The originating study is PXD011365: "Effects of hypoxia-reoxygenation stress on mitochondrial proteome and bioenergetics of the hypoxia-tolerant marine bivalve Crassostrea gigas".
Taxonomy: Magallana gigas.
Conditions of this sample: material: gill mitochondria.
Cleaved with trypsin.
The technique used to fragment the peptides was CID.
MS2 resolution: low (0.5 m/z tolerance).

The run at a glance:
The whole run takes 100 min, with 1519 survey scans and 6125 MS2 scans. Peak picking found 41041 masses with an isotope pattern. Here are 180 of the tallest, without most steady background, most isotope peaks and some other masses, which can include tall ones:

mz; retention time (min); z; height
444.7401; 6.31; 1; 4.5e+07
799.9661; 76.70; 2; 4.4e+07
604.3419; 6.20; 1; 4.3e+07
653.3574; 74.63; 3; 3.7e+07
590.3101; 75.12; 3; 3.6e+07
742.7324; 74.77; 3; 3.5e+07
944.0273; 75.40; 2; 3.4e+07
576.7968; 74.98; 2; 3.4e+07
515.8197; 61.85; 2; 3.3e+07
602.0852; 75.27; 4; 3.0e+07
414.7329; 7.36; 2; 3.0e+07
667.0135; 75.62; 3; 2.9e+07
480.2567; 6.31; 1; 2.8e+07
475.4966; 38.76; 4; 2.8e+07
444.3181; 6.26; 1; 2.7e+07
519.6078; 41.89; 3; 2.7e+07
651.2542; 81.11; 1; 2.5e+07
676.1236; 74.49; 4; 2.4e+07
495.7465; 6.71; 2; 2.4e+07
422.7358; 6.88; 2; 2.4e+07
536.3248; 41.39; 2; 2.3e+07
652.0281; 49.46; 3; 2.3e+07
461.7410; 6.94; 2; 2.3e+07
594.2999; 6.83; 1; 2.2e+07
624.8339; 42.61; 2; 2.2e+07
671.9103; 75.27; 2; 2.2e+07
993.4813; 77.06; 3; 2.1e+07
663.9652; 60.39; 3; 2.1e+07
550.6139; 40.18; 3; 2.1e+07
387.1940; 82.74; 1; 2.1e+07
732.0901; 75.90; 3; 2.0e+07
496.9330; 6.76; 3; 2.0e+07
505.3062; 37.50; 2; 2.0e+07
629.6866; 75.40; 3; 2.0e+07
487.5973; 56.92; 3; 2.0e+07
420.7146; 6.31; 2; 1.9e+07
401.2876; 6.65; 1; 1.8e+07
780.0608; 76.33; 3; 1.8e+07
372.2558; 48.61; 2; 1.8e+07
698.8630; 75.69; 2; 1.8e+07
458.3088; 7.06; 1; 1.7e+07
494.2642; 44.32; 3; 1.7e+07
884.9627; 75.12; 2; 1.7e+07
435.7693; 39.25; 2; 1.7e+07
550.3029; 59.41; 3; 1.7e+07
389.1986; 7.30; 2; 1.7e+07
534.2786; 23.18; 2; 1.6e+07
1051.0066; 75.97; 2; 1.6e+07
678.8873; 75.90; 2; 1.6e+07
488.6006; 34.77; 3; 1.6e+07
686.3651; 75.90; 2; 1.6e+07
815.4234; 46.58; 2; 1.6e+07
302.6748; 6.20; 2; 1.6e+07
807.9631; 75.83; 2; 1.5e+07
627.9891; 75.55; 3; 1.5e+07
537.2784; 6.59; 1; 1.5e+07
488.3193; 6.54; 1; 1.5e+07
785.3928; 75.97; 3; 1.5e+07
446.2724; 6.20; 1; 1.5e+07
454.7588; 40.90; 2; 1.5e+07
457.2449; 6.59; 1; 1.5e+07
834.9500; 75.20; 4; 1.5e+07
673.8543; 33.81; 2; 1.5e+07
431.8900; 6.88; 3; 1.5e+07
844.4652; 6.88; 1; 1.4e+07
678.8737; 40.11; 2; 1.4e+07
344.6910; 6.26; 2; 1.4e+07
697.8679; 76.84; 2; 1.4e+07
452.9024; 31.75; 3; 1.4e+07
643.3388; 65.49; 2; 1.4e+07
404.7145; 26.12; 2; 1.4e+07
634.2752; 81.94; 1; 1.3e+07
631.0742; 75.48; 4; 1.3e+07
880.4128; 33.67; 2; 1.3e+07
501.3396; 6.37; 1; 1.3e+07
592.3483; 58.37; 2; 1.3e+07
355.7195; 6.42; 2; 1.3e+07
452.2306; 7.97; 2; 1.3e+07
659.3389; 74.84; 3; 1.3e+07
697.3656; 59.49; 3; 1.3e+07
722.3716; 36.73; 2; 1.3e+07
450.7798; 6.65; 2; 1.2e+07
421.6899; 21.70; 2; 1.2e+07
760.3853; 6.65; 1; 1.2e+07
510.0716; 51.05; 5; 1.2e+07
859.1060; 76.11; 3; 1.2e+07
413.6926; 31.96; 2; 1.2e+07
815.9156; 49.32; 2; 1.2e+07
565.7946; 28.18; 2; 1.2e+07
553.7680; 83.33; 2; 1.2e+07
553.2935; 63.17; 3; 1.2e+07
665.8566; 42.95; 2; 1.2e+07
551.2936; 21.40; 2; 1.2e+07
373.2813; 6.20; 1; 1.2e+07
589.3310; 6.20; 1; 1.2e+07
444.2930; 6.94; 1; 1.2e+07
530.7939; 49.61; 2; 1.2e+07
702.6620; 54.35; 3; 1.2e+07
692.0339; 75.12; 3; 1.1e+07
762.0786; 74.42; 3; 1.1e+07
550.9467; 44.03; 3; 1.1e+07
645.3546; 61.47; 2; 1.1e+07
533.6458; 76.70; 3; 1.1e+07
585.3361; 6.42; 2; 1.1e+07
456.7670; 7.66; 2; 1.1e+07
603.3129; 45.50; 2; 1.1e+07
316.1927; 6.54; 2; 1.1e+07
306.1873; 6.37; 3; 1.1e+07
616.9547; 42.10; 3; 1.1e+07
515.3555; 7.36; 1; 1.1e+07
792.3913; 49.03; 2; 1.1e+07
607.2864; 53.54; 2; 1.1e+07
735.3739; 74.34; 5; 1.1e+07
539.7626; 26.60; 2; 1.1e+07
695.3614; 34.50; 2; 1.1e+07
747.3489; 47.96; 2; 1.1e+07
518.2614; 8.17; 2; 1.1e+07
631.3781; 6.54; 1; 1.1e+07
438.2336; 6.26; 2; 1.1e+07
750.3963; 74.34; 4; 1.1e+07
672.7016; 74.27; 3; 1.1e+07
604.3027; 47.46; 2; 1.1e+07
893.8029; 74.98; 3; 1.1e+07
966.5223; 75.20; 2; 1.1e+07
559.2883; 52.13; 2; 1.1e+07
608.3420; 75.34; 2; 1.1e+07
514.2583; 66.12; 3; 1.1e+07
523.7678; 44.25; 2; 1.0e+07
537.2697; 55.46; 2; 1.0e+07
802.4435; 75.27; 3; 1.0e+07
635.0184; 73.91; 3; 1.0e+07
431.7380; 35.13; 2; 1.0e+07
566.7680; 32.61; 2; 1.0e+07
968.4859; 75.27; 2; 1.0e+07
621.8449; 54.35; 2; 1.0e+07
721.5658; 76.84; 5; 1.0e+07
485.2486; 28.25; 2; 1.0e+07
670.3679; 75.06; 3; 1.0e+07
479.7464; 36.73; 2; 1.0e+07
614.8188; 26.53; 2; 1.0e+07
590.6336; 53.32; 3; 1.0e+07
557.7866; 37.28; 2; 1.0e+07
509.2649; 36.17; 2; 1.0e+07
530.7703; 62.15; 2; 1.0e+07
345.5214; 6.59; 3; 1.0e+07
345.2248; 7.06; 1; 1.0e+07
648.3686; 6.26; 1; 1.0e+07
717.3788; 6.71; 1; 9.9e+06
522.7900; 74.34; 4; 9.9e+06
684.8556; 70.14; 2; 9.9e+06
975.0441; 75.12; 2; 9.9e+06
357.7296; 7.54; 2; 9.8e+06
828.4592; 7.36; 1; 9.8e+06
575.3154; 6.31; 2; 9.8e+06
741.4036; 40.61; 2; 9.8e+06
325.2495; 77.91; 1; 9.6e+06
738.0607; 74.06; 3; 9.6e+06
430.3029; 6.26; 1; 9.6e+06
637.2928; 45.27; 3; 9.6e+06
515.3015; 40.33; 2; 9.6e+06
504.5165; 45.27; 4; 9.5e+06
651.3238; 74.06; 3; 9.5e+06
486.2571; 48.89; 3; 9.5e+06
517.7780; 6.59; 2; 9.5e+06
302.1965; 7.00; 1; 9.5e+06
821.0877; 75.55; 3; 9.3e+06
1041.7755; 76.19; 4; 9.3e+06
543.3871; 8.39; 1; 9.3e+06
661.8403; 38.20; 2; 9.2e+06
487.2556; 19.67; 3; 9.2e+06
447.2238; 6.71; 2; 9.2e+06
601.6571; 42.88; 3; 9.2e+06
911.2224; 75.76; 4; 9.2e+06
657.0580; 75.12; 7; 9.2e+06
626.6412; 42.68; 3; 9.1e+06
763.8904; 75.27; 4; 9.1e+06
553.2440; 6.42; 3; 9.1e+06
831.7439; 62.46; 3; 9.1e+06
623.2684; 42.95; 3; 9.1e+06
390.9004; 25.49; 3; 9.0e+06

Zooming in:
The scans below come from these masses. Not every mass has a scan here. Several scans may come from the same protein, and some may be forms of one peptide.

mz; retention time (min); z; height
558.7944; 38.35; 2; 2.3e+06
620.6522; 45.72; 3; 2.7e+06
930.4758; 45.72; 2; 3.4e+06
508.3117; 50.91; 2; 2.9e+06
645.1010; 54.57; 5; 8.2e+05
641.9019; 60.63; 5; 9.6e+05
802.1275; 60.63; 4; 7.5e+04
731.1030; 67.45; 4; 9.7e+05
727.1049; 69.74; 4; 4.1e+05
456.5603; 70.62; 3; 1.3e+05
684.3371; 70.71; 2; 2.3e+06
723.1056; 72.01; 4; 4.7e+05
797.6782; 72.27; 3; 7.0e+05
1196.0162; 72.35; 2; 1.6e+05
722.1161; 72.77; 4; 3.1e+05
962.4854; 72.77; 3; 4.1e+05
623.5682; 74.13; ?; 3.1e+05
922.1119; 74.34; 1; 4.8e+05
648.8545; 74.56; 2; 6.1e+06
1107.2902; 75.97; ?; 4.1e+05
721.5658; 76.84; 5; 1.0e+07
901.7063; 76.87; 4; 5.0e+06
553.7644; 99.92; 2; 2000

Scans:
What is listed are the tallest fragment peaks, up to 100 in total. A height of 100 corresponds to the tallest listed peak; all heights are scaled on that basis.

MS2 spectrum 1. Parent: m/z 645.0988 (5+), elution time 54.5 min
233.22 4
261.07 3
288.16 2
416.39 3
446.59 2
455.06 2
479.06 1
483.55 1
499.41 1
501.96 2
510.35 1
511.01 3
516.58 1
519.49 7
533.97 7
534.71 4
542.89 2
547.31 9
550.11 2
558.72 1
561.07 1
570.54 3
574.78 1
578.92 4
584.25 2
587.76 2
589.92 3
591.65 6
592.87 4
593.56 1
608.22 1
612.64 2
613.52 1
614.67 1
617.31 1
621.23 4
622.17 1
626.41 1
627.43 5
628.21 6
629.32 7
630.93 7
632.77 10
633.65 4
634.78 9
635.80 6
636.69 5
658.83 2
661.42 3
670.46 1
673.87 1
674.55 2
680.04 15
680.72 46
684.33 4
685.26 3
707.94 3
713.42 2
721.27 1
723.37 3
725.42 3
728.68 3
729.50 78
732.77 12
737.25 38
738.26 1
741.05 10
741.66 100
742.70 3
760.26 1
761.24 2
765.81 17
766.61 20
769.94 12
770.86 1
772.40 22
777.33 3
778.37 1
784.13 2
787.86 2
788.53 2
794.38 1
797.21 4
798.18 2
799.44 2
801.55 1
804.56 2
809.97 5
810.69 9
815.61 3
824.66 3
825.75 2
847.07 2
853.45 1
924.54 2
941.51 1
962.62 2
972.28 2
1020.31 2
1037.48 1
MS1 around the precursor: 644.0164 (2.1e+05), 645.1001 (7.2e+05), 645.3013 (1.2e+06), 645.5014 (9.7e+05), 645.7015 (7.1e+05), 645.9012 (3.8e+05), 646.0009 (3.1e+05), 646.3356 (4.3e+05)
Top candidate: FIKEM(ox)ENEFGVDHVYSVDTFNEM(ox)RPR
Chance of being right: 99%
Other possibilities: n/a
Identified fragments:
y18^3: 729.50
y19^3: 772.40
y12^2: 765.81
y17^3: 680.04
a2: 233.22
y13^2: 815.61
b2: 261.07
b6-NH3: 777.33
b6-NH3 iso1: 778.37

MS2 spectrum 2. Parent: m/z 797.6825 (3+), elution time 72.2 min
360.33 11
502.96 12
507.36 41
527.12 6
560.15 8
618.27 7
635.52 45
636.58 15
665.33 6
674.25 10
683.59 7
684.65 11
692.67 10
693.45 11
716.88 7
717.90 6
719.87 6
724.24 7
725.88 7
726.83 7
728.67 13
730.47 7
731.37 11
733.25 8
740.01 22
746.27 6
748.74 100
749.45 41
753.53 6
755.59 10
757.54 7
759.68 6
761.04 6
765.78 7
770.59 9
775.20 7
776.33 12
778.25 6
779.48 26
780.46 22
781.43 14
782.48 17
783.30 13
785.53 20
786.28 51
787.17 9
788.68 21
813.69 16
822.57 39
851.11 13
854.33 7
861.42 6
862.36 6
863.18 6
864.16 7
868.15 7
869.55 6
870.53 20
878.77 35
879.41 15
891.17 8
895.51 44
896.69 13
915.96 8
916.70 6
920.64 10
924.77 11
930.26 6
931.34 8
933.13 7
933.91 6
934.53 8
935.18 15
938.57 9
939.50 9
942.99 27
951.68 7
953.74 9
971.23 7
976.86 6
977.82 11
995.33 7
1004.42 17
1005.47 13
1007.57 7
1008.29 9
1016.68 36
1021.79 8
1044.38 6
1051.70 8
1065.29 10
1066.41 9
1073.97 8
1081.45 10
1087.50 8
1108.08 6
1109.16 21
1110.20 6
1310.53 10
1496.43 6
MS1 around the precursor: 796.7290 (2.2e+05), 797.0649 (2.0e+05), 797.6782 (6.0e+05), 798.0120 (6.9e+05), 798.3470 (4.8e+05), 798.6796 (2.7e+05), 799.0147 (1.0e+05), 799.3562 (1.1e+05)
Top candidate: AATDNAM(ox)DM(ox)QDNWFLQFNAR
Chance of being right: 90%
Other possibilities: n/a
Identified fragments:
y6 or b13^2: 748.74
y5: 635.52
y7: 895.51
y4: 507.36
b14^2: 822.57
b17^2: 1016.68
b15^2: 878.77
b16^2: 942.99
b13-H2O^2: 740.01
b19^2: 1109.16
b14-H2O^2: 813.69
y5 iso1: 636.58
y13^2: 851.11
y7 iso1: 896.69
y3: 360.33
y14^2: 924.77
b10: 1081.45
b12: 1310.53
y6-H2O: 730.47
y11^2: 719.87

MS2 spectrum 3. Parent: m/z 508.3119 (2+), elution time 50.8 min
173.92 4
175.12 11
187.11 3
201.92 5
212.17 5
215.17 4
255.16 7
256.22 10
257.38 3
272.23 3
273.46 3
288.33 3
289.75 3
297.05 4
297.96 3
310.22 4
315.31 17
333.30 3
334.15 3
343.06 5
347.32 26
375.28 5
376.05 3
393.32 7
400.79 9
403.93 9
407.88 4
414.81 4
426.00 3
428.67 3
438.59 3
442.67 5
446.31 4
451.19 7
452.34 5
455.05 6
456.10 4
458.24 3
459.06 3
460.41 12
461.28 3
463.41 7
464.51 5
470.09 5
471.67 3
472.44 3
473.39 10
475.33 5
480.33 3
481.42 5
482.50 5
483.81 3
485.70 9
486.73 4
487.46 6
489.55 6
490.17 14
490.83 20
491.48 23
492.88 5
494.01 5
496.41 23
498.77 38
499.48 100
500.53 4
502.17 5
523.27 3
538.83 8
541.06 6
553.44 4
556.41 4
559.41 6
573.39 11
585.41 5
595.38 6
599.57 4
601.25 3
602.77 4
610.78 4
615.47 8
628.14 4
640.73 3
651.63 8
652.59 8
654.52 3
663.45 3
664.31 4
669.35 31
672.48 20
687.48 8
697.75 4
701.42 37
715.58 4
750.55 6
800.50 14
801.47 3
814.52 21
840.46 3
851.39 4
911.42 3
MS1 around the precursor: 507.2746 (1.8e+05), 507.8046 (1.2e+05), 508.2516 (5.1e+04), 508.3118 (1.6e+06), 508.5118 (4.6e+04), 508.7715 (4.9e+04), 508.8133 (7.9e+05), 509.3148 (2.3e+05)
Top candidate: NSLQILSIK
Chance of being right: 99%
Other possibilities: n/a
Identified fragments:
precursor-H2O^2: 499.48
y6: 701.42
b6: 669.35
y3: 347.32
y7: 814.52
b3: 315.31
y4: 460.41
y5: 573.39
y4 iso1: 461.28

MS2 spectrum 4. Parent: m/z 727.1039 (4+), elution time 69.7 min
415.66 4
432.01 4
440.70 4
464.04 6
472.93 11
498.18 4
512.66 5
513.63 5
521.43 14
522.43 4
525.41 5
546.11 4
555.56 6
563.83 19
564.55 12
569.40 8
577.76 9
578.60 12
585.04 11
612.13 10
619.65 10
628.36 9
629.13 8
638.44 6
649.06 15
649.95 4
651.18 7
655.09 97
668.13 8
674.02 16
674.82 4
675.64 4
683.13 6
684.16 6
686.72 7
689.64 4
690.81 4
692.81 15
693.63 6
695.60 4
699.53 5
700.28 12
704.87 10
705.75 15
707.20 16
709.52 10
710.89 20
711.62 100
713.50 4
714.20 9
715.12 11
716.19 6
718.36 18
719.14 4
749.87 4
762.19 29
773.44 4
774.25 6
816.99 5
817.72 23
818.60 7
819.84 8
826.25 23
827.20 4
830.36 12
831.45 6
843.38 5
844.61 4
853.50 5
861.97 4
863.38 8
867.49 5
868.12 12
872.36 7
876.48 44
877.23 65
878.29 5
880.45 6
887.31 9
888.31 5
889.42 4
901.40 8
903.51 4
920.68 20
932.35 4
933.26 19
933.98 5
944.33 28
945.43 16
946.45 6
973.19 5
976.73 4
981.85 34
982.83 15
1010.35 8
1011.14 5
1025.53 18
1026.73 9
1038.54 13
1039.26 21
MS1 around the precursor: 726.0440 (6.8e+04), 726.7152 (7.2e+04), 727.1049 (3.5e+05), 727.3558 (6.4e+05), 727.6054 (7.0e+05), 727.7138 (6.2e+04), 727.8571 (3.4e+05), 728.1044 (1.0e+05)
Top candidate: M(ox)GNMHGWGGPITQNWIDDQLILQHK
Chance of being right: 50%
Other possibilities: MGNM(ox)HGWGGPITQNWIDDQLILQHK (prob. 45%)
Identified fragments (best match):
y16^3: 655.09
y14^2: 876.48
y16^2: 981.85
y12^2: 762.19
b9: 944.33
y13^2: 826.25
y15^2: 933.26
b9 iso1: 945.43
b10^2: 521.43
y18^2: 1038.54
b7: 830.36
b9^2: 472.93
b12^2: 628.36
b8: 887.31
b11^2: 577.76
y23^3: 901.40
b7 iso1: 831.45
y5: 638.44
y4: 525.41
b8 iso1: 888.31

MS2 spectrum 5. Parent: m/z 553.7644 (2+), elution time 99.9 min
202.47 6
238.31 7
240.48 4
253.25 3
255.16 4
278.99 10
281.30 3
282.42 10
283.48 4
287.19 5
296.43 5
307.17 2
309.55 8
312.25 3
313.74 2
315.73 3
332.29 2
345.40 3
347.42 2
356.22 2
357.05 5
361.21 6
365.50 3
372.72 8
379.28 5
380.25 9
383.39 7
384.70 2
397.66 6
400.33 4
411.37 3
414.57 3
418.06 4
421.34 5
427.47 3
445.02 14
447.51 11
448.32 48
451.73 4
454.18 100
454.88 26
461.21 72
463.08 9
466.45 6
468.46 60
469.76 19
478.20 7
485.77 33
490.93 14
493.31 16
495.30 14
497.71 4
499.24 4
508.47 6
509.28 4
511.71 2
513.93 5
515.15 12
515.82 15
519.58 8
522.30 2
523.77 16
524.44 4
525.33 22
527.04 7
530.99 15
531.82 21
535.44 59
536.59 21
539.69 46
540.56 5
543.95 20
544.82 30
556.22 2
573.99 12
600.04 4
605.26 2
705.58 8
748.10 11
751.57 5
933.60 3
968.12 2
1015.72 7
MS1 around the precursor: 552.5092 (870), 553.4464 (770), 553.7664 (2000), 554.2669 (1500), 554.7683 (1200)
Top candidate: unassigned

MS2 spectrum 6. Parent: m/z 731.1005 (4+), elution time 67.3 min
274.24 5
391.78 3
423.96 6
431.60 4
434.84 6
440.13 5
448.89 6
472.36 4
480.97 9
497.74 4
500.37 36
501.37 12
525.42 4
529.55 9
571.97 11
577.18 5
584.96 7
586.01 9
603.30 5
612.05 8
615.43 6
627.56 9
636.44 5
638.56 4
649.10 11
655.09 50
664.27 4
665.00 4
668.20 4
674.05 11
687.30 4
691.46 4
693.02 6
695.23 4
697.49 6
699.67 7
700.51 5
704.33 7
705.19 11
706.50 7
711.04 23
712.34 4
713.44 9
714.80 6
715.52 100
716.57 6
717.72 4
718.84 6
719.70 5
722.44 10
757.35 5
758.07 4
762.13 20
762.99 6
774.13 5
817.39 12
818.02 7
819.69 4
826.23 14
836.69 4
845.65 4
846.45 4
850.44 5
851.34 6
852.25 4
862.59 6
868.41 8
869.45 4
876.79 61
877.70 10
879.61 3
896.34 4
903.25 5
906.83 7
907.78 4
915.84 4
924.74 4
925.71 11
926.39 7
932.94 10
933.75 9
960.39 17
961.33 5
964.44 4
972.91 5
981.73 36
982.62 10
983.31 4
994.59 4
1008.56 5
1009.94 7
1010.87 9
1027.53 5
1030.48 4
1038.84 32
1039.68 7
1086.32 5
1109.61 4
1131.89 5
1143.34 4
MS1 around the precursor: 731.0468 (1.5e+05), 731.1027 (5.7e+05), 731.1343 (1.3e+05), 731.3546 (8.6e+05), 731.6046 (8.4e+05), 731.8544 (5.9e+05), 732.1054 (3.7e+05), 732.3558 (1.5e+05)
Top candidate: M(ox)GNM(ox)HGWGGPITQNWIDDQLILQHK
Chance of being right: 98%
Other possibilities: n/a
Identified fragments:
y14^2: 876.79
y16^3: 655.09
y16^2: 981.73
y18^2: 1038.84
y12^2: 762.13
b9: 960.39
y13^2: 826.23
y17^3: 674.05
y11^2: 705.19
y15^2: 932.94
b10^2: 529.55
b9^2: 480.97
b12-H2O^2: 627.56
b11^2: 586.01
b8: 903.25
b5: 603.30
b9 iso1: 961.33
y8: 994.59
y9: 1109.61
y4: 525.42
y7: 879.61

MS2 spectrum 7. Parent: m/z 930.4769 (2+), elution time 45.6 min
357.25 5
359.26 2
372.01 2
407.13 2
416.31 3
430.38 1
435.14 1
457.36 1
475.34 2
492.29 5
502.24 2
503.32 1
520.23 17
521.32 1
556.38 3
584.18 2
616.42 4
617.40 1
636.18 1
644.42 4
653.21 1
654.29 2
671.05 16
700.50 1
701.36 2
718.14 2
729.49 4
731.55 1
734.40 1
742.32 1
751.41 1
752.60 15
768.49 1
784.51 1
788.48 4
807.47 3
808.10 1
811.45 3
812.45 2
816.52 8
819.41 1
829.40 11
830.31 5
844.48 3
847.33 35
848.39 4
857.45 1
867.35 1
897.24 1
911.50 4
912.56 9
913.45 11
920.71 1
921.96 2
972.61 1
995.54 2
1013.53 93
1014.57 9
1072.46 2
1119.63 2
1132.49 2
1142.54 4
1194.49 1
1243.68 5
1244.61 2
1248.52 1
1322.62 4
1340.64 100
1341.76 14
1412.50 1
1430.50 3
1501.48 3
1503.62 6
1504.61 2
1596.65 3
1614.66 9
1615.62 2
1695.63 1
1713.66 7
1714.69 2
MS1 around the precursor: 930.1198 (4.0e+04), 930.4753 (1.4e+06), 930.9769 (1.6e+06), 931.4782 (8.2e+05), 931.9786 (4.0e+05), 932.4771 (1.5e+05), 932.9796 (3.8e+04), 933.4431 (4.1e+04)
Top candidate: LDQYPTEPQGDSVAIVK
Chance of being right: 99%
Other possibilities: n/a
Identified fragments:
y13: 1340.64
y10: 1013.53
b7: 847.33
b4: 520.23
y13^2: 671.05
y14^2: 752.60
y13 iso1: 1341.76
b7-H2O: 829.40
y10 iso1: 1014.57
b15: 1614.66
y15^2: 816.52
b16: 1713.66
y14: 1503.62
y12: 1243.68
b3: 357.25
a4: 492.29
y13-H2O: 1322.62
y11: 1142.54
y8: 788.48
y6: 616.42
b7 iso1: 848.39
b14: 1501.48
b13: 1430.50
y15-H2O^2: 807.47
b15-H2O: 1596.65
b15 iso1: 1615.62
y14 iso1: 1504.61
b16 iso1: 1714.69
y6 iso1: 617.40
b4 iso1: 521.32

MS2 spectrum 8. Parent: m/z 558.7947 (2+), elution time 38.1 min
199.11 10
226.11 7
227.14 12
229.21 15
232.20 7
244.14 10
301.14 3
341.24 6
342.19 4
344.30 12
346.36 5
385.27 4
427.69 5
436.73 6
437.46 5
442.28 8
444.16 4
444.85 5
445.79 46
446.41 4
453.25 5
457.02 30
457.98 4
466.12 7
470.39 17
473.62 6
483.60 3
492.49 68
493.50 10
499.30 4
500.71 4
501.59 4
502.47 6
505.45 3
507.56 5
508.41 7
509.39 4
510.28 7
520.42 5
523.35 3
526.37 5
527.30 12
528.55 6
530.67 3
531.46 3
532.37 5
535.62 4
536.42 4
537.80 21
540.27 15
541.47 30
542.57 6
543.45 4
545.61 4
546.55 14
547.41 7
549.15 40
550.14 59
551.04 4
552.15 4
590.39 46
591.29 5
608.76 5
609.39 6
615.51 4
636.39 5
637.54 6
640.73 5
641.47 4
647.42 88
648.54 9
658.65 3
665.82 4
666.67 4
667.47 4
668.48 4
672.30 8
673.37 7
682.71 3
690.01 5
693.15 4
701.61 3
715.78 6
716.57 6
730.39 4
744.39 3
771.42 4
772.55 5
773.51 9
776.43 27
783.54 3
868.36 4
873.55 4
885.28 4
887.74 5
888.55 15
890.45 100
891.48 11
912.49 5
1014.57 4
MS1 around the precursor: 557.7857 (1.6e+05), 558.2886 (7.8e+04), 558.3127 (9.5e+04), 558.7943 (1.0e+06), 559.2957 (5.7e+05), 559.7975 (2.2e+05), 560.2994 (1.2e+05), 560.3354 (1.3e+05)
Top candidate: LINEGPFNGR
Chance of being right: 99%
Other possibilities: n/a
Identified fragments:
y8: 890.45
y6: 647.42
precursor-H2O^2: 550.14
y5: 590.39
y8^2: 445.79
y7: 776.43
b4: 470.39
b5: 527.30
b2: 227.14
y8 iso1: 891.48
a2: 199.11
y6 iso1: 648.54
y2: 232.20
b5-NH3: 510.28
b3: 341.24
y5 iso1: 591.29
b4-NH3: 453.25
y3: 346.36
b7: 771.42

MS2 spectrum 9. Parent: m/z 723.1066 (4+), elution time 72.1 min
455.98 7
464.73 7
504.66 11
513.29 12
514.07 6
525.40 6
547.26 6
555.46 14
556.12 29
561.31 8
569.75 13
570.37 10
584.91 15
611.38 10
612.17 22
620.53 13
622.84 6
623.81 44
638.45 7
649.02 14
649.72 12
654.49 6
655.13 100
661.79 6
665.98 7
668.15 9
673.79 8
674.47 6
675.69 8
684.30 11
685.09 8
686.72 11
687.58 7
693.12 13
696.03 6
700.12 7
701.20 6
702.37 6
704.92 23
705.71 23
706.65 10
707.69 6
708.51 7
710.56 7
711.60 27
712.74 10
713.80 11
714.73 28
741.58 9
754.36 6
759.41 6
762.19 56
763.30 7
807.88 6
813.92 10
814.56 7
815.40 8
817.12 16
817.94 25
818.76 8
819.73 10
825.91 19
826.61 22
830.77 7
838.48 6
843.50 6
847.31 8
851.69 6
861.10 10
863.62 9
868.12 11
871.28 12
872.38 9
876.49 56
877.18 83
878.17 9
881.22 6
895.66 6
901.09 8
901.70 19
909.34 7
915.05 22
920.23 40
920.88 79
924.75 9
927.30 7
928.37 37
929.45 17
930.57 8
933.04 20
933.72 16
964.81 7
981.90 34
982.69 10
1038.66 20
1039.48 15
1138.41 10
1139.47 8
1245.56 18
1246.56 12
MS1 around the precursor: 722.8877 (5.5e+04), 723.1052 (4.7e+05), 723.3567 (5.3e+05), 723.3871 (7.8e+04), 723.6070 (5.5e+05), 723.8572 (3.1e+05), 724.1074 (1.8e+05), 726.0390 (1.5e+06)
Relative to scan 6, this peptide measures about 31.98 Da lighter. Recurring here: that scan's y4, y12^2, y14^2, y15^2, y16^2, y16^3 and y18^2. Shifted by that mass, divided by the ion's charge: scan 6's b8 to 871.28, b9 to 928.37, b10^2 to 513.29, b11^2 to 569.75.
Top candidate: MGNMHGWGGPITQNWIDDQLILQHK
Chance of being right: 99%
Other possibilities: n/a
Identified fragments:
y16^3: 655.13
y12^2: 762.19
y14^2: 876.49
y24^3: 920.23
b9: 928.37
y16^2: 981.90
y18^2: 1038.66
y15^2: 933.04
b9 iso1: 929.45
y9^2: 555.46
b11^2: 569.75
b12^2 or y5-H2O: 620.53
b8: 871.28
b10^2: 513.29
b13^2: 684.30
b11: 1138.41
b14^2: 741.58
b11 iso1: 1139.47
y5: 638.45
y4: 525.40

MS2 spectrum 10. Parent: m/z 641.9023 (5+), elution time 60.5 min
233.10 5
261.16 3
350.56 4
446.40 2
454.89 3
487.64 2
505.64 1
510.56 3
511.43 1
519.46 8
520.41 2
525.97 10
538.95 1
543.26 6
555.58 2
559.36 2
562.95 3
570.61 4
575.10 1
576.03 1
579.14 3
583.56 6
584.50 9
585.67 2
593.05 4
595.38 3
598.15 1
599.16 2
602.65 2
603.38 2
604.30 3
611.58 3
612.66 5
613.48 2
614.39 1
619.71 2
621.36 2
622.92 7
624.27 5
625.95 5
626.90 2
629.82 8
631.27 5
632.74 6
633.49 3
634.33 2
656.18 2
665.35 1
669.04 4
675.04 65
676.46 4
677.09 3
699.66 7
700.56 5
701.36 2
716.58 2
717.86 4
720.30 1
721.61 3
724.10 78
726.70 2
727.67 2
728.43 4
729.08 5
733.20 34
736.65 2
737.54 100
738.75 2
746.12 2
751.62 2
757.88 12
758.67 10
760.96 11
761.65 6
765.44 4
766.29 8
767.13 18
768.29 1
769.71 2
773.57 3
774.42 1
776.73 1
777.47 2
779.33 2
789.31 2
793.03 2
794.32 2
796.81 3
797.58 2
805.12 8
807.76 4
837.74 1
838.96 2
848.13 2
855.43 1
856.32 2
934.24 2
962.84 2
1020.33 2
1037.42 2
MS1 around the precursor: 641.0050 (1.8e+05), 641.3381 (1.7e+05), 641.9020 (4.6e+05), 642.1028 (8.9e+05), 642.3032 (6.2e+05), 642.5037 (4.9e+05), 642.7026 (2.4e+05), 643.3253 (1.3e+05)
Compared with scan 1, the neutral mass is about 15.98 Da lighter. Recurring here: scan 1's b2. Shifted by that mass, divided by the ion's charge: that scan's y12^2 to 757.88, y17^3 to 675.04, y18^3 to 724.10, y19^3 to 767.13.
Top candidate: FIKEM(ox)ENEFGVDHVYSVDTFNEMRPR
Chance of being right: 99%
Other possibilities: n/a
Identified fragments:
y18^3: 724.10
y17^3: 675.04
y19^3: 767.13
y12^2: 757.88
y19-H2O^3: 760.96
y8^2: 525.97
y14^3: 584.50
y20^3: 805.12
b2: 261.16
b6: 794.32

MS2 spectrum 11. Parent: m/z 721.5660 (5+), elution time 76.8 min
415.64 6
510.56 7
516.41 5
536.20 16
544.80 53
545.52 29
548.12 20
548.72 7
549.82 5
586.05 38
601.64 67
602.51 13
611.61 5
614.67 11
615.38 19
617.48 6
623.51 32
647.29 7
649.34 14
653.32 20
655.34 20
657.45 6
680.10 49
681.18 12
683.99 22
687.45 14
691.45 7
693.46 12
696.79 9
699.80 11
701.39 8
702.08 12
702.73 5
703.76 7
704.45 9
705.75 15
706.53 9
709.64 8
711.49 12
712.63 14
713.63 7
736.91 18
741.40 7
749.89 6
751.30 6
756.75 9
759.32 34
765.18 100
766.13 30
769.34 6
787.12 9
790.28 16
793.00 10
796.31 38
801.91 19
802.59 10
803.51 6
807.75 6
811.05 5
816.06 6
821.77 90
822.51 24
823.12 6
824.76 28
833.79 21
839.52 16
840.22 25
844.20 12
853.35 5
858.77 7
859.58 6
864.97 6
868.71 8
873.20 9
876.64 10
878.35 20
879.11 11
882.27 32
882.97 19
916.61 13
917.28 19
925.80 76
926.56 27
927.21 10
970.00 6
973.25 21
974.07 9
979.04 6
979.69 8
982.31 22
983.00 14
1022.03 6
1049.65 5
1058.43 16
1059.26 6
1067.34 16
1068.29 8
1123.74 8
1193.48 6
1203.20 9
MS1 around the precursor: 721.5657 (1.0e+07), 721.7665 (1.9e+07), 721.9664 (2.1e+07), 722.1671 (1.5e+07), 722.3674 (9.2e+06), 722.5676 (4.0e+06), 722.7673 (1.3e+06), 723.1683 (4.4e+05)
Top candidate: GDIHAVESHGNQLLGLLSDMDTVLGSDSHFLLGR
Chance of being right: 90%
Other possibilities: n/a
Identified fragments:
b15^2: 765.18
b16^2: 821.77
y17^2 or b27^3: 925.80
y11^2: 601.64
y10^2: 544.80
b13^2: 680.10
b17^3: 586.05
y16^2: 882.27
b12^2: 623.51
y18^2: 982.31
b17^2: 878.35
y20^2: 1067.34
y21^2: 1123.74
b19^2: 979.04

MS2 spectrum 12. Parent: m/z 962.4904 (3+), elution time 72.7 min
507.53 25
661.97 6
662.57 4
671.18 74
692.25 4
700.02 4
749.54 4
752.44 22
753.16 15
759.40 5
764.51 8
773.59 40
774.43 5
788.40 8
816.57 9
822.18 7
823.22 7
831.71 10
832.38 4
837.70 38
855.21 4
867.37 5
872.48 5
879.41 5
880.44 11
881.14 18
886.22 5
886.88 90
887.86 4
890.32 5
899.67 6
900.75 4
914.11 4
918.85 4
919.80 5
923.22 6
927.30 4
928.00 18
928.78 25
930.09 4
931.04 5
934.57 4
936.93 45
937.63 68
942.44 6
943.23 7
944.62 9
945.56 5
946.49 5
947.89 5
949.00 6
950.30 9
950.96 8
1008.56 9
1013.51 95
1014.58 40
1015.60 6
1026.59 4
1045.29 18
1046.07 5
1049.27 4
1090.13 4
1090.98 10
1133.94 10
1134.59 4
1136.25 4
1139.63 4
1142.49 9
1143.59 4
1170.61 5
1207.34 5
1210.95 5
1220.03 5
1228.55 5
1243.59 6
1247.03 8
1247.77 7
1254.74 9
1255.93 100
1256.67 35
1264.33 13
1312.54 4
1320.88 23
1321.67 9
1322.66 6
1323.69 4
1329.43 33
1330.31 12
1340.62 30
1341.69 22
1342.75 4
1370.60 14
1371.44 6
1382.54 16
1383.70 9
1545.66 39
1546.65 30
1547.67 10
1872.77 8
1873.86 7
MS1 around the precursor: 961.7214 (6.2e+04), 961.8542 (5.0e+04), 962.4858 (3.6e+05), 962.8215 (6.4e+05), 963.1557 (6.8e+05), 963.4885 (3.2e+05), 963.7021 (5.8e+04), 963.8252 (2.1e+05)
Relative to scan 7, this peptide measures about 1025.51 Da heavier. The peaks in common include scan 7's y8, y10, y11, y12, y13, y13^2, y14^2 and y15^2. Shifted by that mass: that scan's b3 to 1382.54 (b11 here), b4 to 1545.66 (b12 here), b7 to 1872.77 (b15 here).
Top candidate: VEFPFSYRLDQYPTEPQGDSVAIVK
Chance of being right: 99%
Other possibilities: n/a
Identified fragments:
y22^2: 1255.93
y10: 1013.51
y23^3: 886.88
y13^2: 671.18
b15^2: 936.93
y10 iso1: 1014.58
b12^2: 773.59
b12: 1545.66
y22^3: 837.70
y23^2: 1329.43
y13: 1340.62
b12 iso1: 1546.65
y10^2: 507.53
b23^2 or y23-NH3^2: 1320.88
y14^2: 752.44
y13 iso1: 1341.69
b15-H2O^2: 928.00
b11: 1382.54
b24^2: 1370.60
b22^2: 1264.33
y20^2: 1133.94
b11 iso1: 1383.70
b10: 1254.74
y11: 1142.49
y18^2: 1008.56
y15^2: 816.57
b12-H2O^2: 764.51
y8: 788.40
b15: 1872.77
y22-NH3^2 or y22-H2O^2: 1247.03
b15 iso1: 1873.86
y12: 1243.59
b14^2: 872.48
b21^2: 1228.55
b8: 1026.59
y19^2: 1090.13
b9: 1139.63
y11 iso1: 1143.59

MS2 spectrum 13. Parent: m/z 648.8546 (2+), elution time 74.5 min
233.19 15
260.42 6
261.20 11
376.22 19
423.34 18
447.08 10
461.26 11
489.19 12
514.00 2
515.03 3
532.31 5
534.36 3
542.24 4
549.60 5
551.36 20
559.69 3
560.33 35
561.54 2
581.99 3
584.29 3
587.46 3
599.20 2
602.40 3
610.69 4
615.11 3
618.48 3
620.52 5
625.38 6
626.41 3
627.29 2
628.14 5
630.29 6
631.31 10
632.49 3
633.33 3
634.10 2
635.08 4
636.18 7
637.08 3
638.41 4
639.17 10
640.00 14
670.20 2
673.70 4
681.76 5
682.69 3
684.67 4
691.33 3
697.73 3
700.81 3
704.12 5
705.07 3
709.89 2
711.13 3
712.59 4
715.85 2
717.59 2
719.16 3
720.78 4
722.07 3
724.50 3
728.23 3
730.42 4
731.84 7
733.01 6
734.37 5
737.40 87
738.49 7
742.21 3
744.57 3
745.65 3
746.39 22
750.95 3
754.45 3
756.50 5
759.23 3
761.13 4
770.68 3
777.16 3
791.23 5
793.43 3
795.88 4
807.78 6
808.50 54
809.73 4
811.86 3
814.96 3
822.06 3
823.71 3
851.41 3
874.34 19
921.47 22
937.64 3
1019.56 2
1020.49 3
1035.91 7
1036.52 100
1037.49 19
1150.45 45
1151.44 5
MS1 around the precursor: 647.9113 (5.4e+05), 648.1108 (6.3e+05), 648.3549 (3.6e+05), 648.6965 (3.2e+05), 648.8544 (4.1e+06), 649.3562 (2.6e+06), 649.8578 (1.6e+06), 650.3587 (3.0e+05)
Top candidate: FIDLAWQYLK
Chance of being right: 99%
Other possibilities: n/a
Identified fragments:
y8: 1036.52
y5: 737.40
y6: 808.50
b9: 1150.45
b5: 560.33
b6: 746.39
y7: 921.47
y4: 551.36
b7: 874.34
b3: 376.22
y3: 423.34
a2: 233.19
precursor-H2O^2: 640.00
b4: 489.19
a4 or y7^2: 461.26
b2: 261.20
y5 iso1: 738.49
b9 iso1: 1151.44
b8-NH3: 1020.49

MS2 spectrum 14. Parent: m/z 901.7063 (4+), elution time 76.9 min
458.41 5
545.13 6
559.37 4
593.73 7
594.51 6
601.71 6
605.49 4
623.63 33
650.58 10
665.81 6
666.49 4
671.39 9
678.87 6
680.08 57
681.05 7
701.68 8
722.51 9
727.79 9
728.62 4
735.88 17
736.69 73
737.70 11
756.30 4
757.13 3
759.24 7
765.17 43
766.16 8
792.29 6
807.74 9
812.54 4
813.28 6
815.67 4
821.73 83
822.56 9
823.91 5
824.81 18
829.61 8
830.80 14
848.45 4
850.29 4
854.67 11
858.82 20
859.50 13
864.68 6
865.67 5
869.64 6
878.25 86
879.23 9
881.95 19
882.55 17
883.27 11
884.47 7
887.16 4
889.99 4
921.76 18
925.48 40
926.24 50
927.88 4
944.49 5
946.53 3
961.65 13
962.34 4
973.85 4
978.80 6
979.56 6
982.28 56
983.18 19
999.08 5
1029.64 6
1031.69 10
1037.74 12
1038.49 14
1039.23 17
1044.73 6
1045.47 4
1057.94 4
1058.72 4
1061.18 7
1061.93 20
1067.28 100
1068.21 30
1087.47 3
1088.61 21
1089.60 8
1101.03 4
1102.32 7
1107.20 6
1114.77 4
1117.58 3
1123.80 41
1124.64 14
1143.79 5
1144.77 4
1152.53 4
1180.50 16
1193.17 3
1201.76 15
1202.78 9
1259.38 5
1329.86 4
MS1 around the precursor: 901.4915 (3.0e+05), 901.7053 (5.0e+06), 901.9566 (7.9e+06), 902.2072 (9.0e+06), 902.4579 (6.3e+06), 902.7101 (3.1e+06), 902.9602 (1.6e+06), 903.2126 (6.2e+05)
The same neutral mass as scan 11, in a different charge state and at about the same time. Recurring here: scan 11's b12^2, b13^2, b15^2, b16^2, b17^2, y18^2, y20^2 and y21^2.
Top candidate: GDIHAVESHGNQLLGLLSDMDTVLGSDSHFLLGR
Chance of being right: 99%
Other possibilities: n/a
Identified fragments:
y20^2: 1067.28
b17^2: 878.25
b16^2: 821.73
b14^2: 736.69
b13^2: 680.08
y18^2: 982.28
b15^2: 765.17
y21^2: 1123.80
y17^2: 925.48
b12^2: 623.63
y10: 1088.61
b25^3: 858.82
b18^2: 921.76
y22^2: 1180.50
y11: 1201.76
y19^2: 1038.49
y27^3: 961.65
y29^3: 1037.74
y9 or y29-H2O^3: 1031.69
y11 iso1: 1202.78
b7: 722.51
y7: 829.61
y10 iso1: 1089.60
y4: 458.41
y8: 944.49
y25^2: 1329.86
y5: 605.49
b9: 946.53
b11: 1117.58

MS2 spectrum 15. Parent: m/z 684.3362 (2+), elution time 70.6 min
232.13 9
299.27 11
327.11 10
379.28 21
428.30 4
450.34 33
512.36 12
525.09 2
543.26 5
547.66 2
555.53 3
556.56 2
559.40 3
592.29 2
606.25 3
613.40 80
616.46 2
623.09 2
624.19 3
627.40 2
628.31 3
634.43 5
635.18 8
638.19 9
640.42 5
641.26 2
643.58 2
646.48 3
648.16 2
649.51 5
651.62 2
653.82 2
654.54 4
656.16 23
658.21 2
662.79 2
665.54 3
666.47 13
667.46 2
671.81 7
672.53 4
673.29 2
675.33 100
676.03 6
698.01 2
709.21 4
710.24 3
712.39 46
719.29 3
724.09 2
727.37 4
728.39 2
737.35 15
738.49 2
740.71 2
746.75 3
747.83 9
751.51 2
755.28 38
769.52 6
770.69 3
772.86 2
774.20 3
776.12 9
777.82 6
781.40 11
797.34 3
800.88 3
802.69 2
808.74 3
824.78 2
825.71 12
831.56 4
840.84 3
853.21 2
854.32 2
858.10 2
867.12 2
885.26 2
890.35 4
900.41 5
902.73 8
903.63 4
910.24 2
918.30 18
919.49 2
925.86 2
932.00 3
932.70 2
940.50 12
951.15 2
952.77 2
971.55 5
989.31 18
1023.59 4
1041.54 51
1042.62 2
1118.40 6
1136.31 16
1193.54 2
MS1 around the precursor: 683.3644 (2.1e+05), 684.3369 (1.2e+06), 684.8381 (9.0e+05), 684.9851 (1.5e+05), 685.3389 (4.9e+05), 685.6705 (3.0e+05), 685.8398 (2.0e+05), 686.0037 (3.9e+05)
Top candidate: YYTDLVYAFGR
Chance of being right: 99%
Other possibilities: n/a
Identified fragments:
precursor-H2O^2: 675.33
y5: 613.40
y9: 1041.54
y6: 712.39
b6: 755.28
y4: 450.34
b5: 656.16
y3: 379.28
b8: 989.31
b7: 918.30
b9: 1136.31
b6-H2O: 737.35
y9-H2O^2: 512.36
y7: 825.71
y8: 940.50
a2: 299.27
b2: 327.11
b5-H2O: 638.19
y2: 232.13
b7-H2O: 900.41
b4: 543.26
b8-H2O: 971.55
b3: 428.30
y9-H2O: 1023.59
b10: 1193.54
b6-H2O iso1: 738.49
b4-H2O: 525.09
y9 iso1: 1042.62
b7 iso1: 919.49

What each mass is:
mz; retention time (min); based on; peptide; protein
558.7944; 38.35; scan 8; LINEGPFNGR; Alpha-N-acetylglucosaminidase (K1QMS4)
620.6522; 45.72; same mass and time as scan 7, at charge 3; LDQYPTEPQGDSVAIVK; Alpha-N-acetylglucosaminidase (K1QMS4)
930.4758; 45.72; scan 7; LDQYPTEPQGDSVAIVK; Alpha-N-acetylglucosaminidase (K1QMS4)
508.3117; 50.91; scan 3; NSLQILSIK; Alpha-N-acetylglucosaminidase (K1QMS4)
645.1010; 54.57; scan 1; FIKEM(ox)ENEFGVDHVYSVDTFNEM(ox)RPR; Alpha-N-acetylglucosaminidase (K1QMS4)
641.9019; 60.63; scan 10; FIKEM(ox)ENEFGVDHVYSVDTFNEMRPR; Alpha-N-acetylglucosaminidase (K1QMS4)
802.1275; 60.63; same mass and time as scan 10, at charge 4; FIKEM(ox)ENEFGVDHVYSVDTFNEMRPR; Alpha-N-acetylglucosaminidase (K1QMS4)
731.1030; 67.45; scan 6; M(ox)GNM(ox)HGWGGPITQNWIDDQLILQHK; Alpha-N-acetylglucosaminidase (K1QMS4)
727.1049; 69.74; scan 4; M(ox)GNMHGWGGPITQNWIDDQLILQHK (site uncertain); Alpha-N-acetylglucosaminidase (K1QMS4)
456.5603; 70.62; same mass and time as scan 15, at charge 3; YYTDLVYAFGR; Alpha-N-acetylglucosaminidase (K1QMS4)
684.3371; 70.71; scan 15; YYTDLVYAFGR; Alpha-N-acetylglucosaminidase (K1QMS4)
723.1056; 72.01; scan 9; MGNMHGWGGPITQNWIDDQLILQHK; Alpha-N-acetylglucosaminidase (K1QMS4)
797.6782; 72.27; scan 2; AATDNAM(ox)DM(ox)QDNWFLQFNAR; Alpha-N-acetylglucosaminidase (K1QMS4)
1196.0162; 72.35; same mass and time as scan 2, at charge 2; AATDNAM(ox)DM(ox)QDNWFLQFNAR; Alpha-N-acetylglucosaminidase (K1QMS4)
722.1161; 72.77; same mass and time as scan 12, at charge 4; VEFPFSYRLDQYPTEPQGDSVAIVK; Alpha-N-acetylglucosaminidase (K1QMS4)
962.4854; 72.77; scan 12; VEFPFSYRLDQYPTEPQGDSVAIVK; Alpha-N-acetylglucosaminidase (K1QMS4)
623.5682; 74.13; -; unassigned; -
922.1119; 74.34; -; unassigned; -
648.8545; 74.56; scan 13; FIDLAWQYLK; Alpha-N-acetylglucosaminidase (K1QMS4)
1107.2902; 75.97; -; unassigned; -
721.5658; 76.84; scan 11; GDIHAVESHGNQLLGLLSDMDTVLGSDSHFLLGR; Alpha-N-acetylglucosaminidase (K1QMS4)
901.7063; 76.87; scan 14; GDIHAVESHGNQLLGLLSDMDTVLGSDSHFLLGR; Alpha-N-acetylglucosaminidase (K1QMS4)
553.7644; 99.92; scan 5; unassigned; -

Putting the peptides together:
- Scans 1, 2, 3, 4, 6, 7, 8, 9, 10, 11, 12, 13, 14 and 15: 10 peptides of Alpha-N-acetylglucosaminidase (CGI_10021969, K1QMS4, Magallana gigas). These scans cover residues 217-241, 330-355, 456-465, 522-531, 633-686, 690-709 and 771-795 of its 859 residues.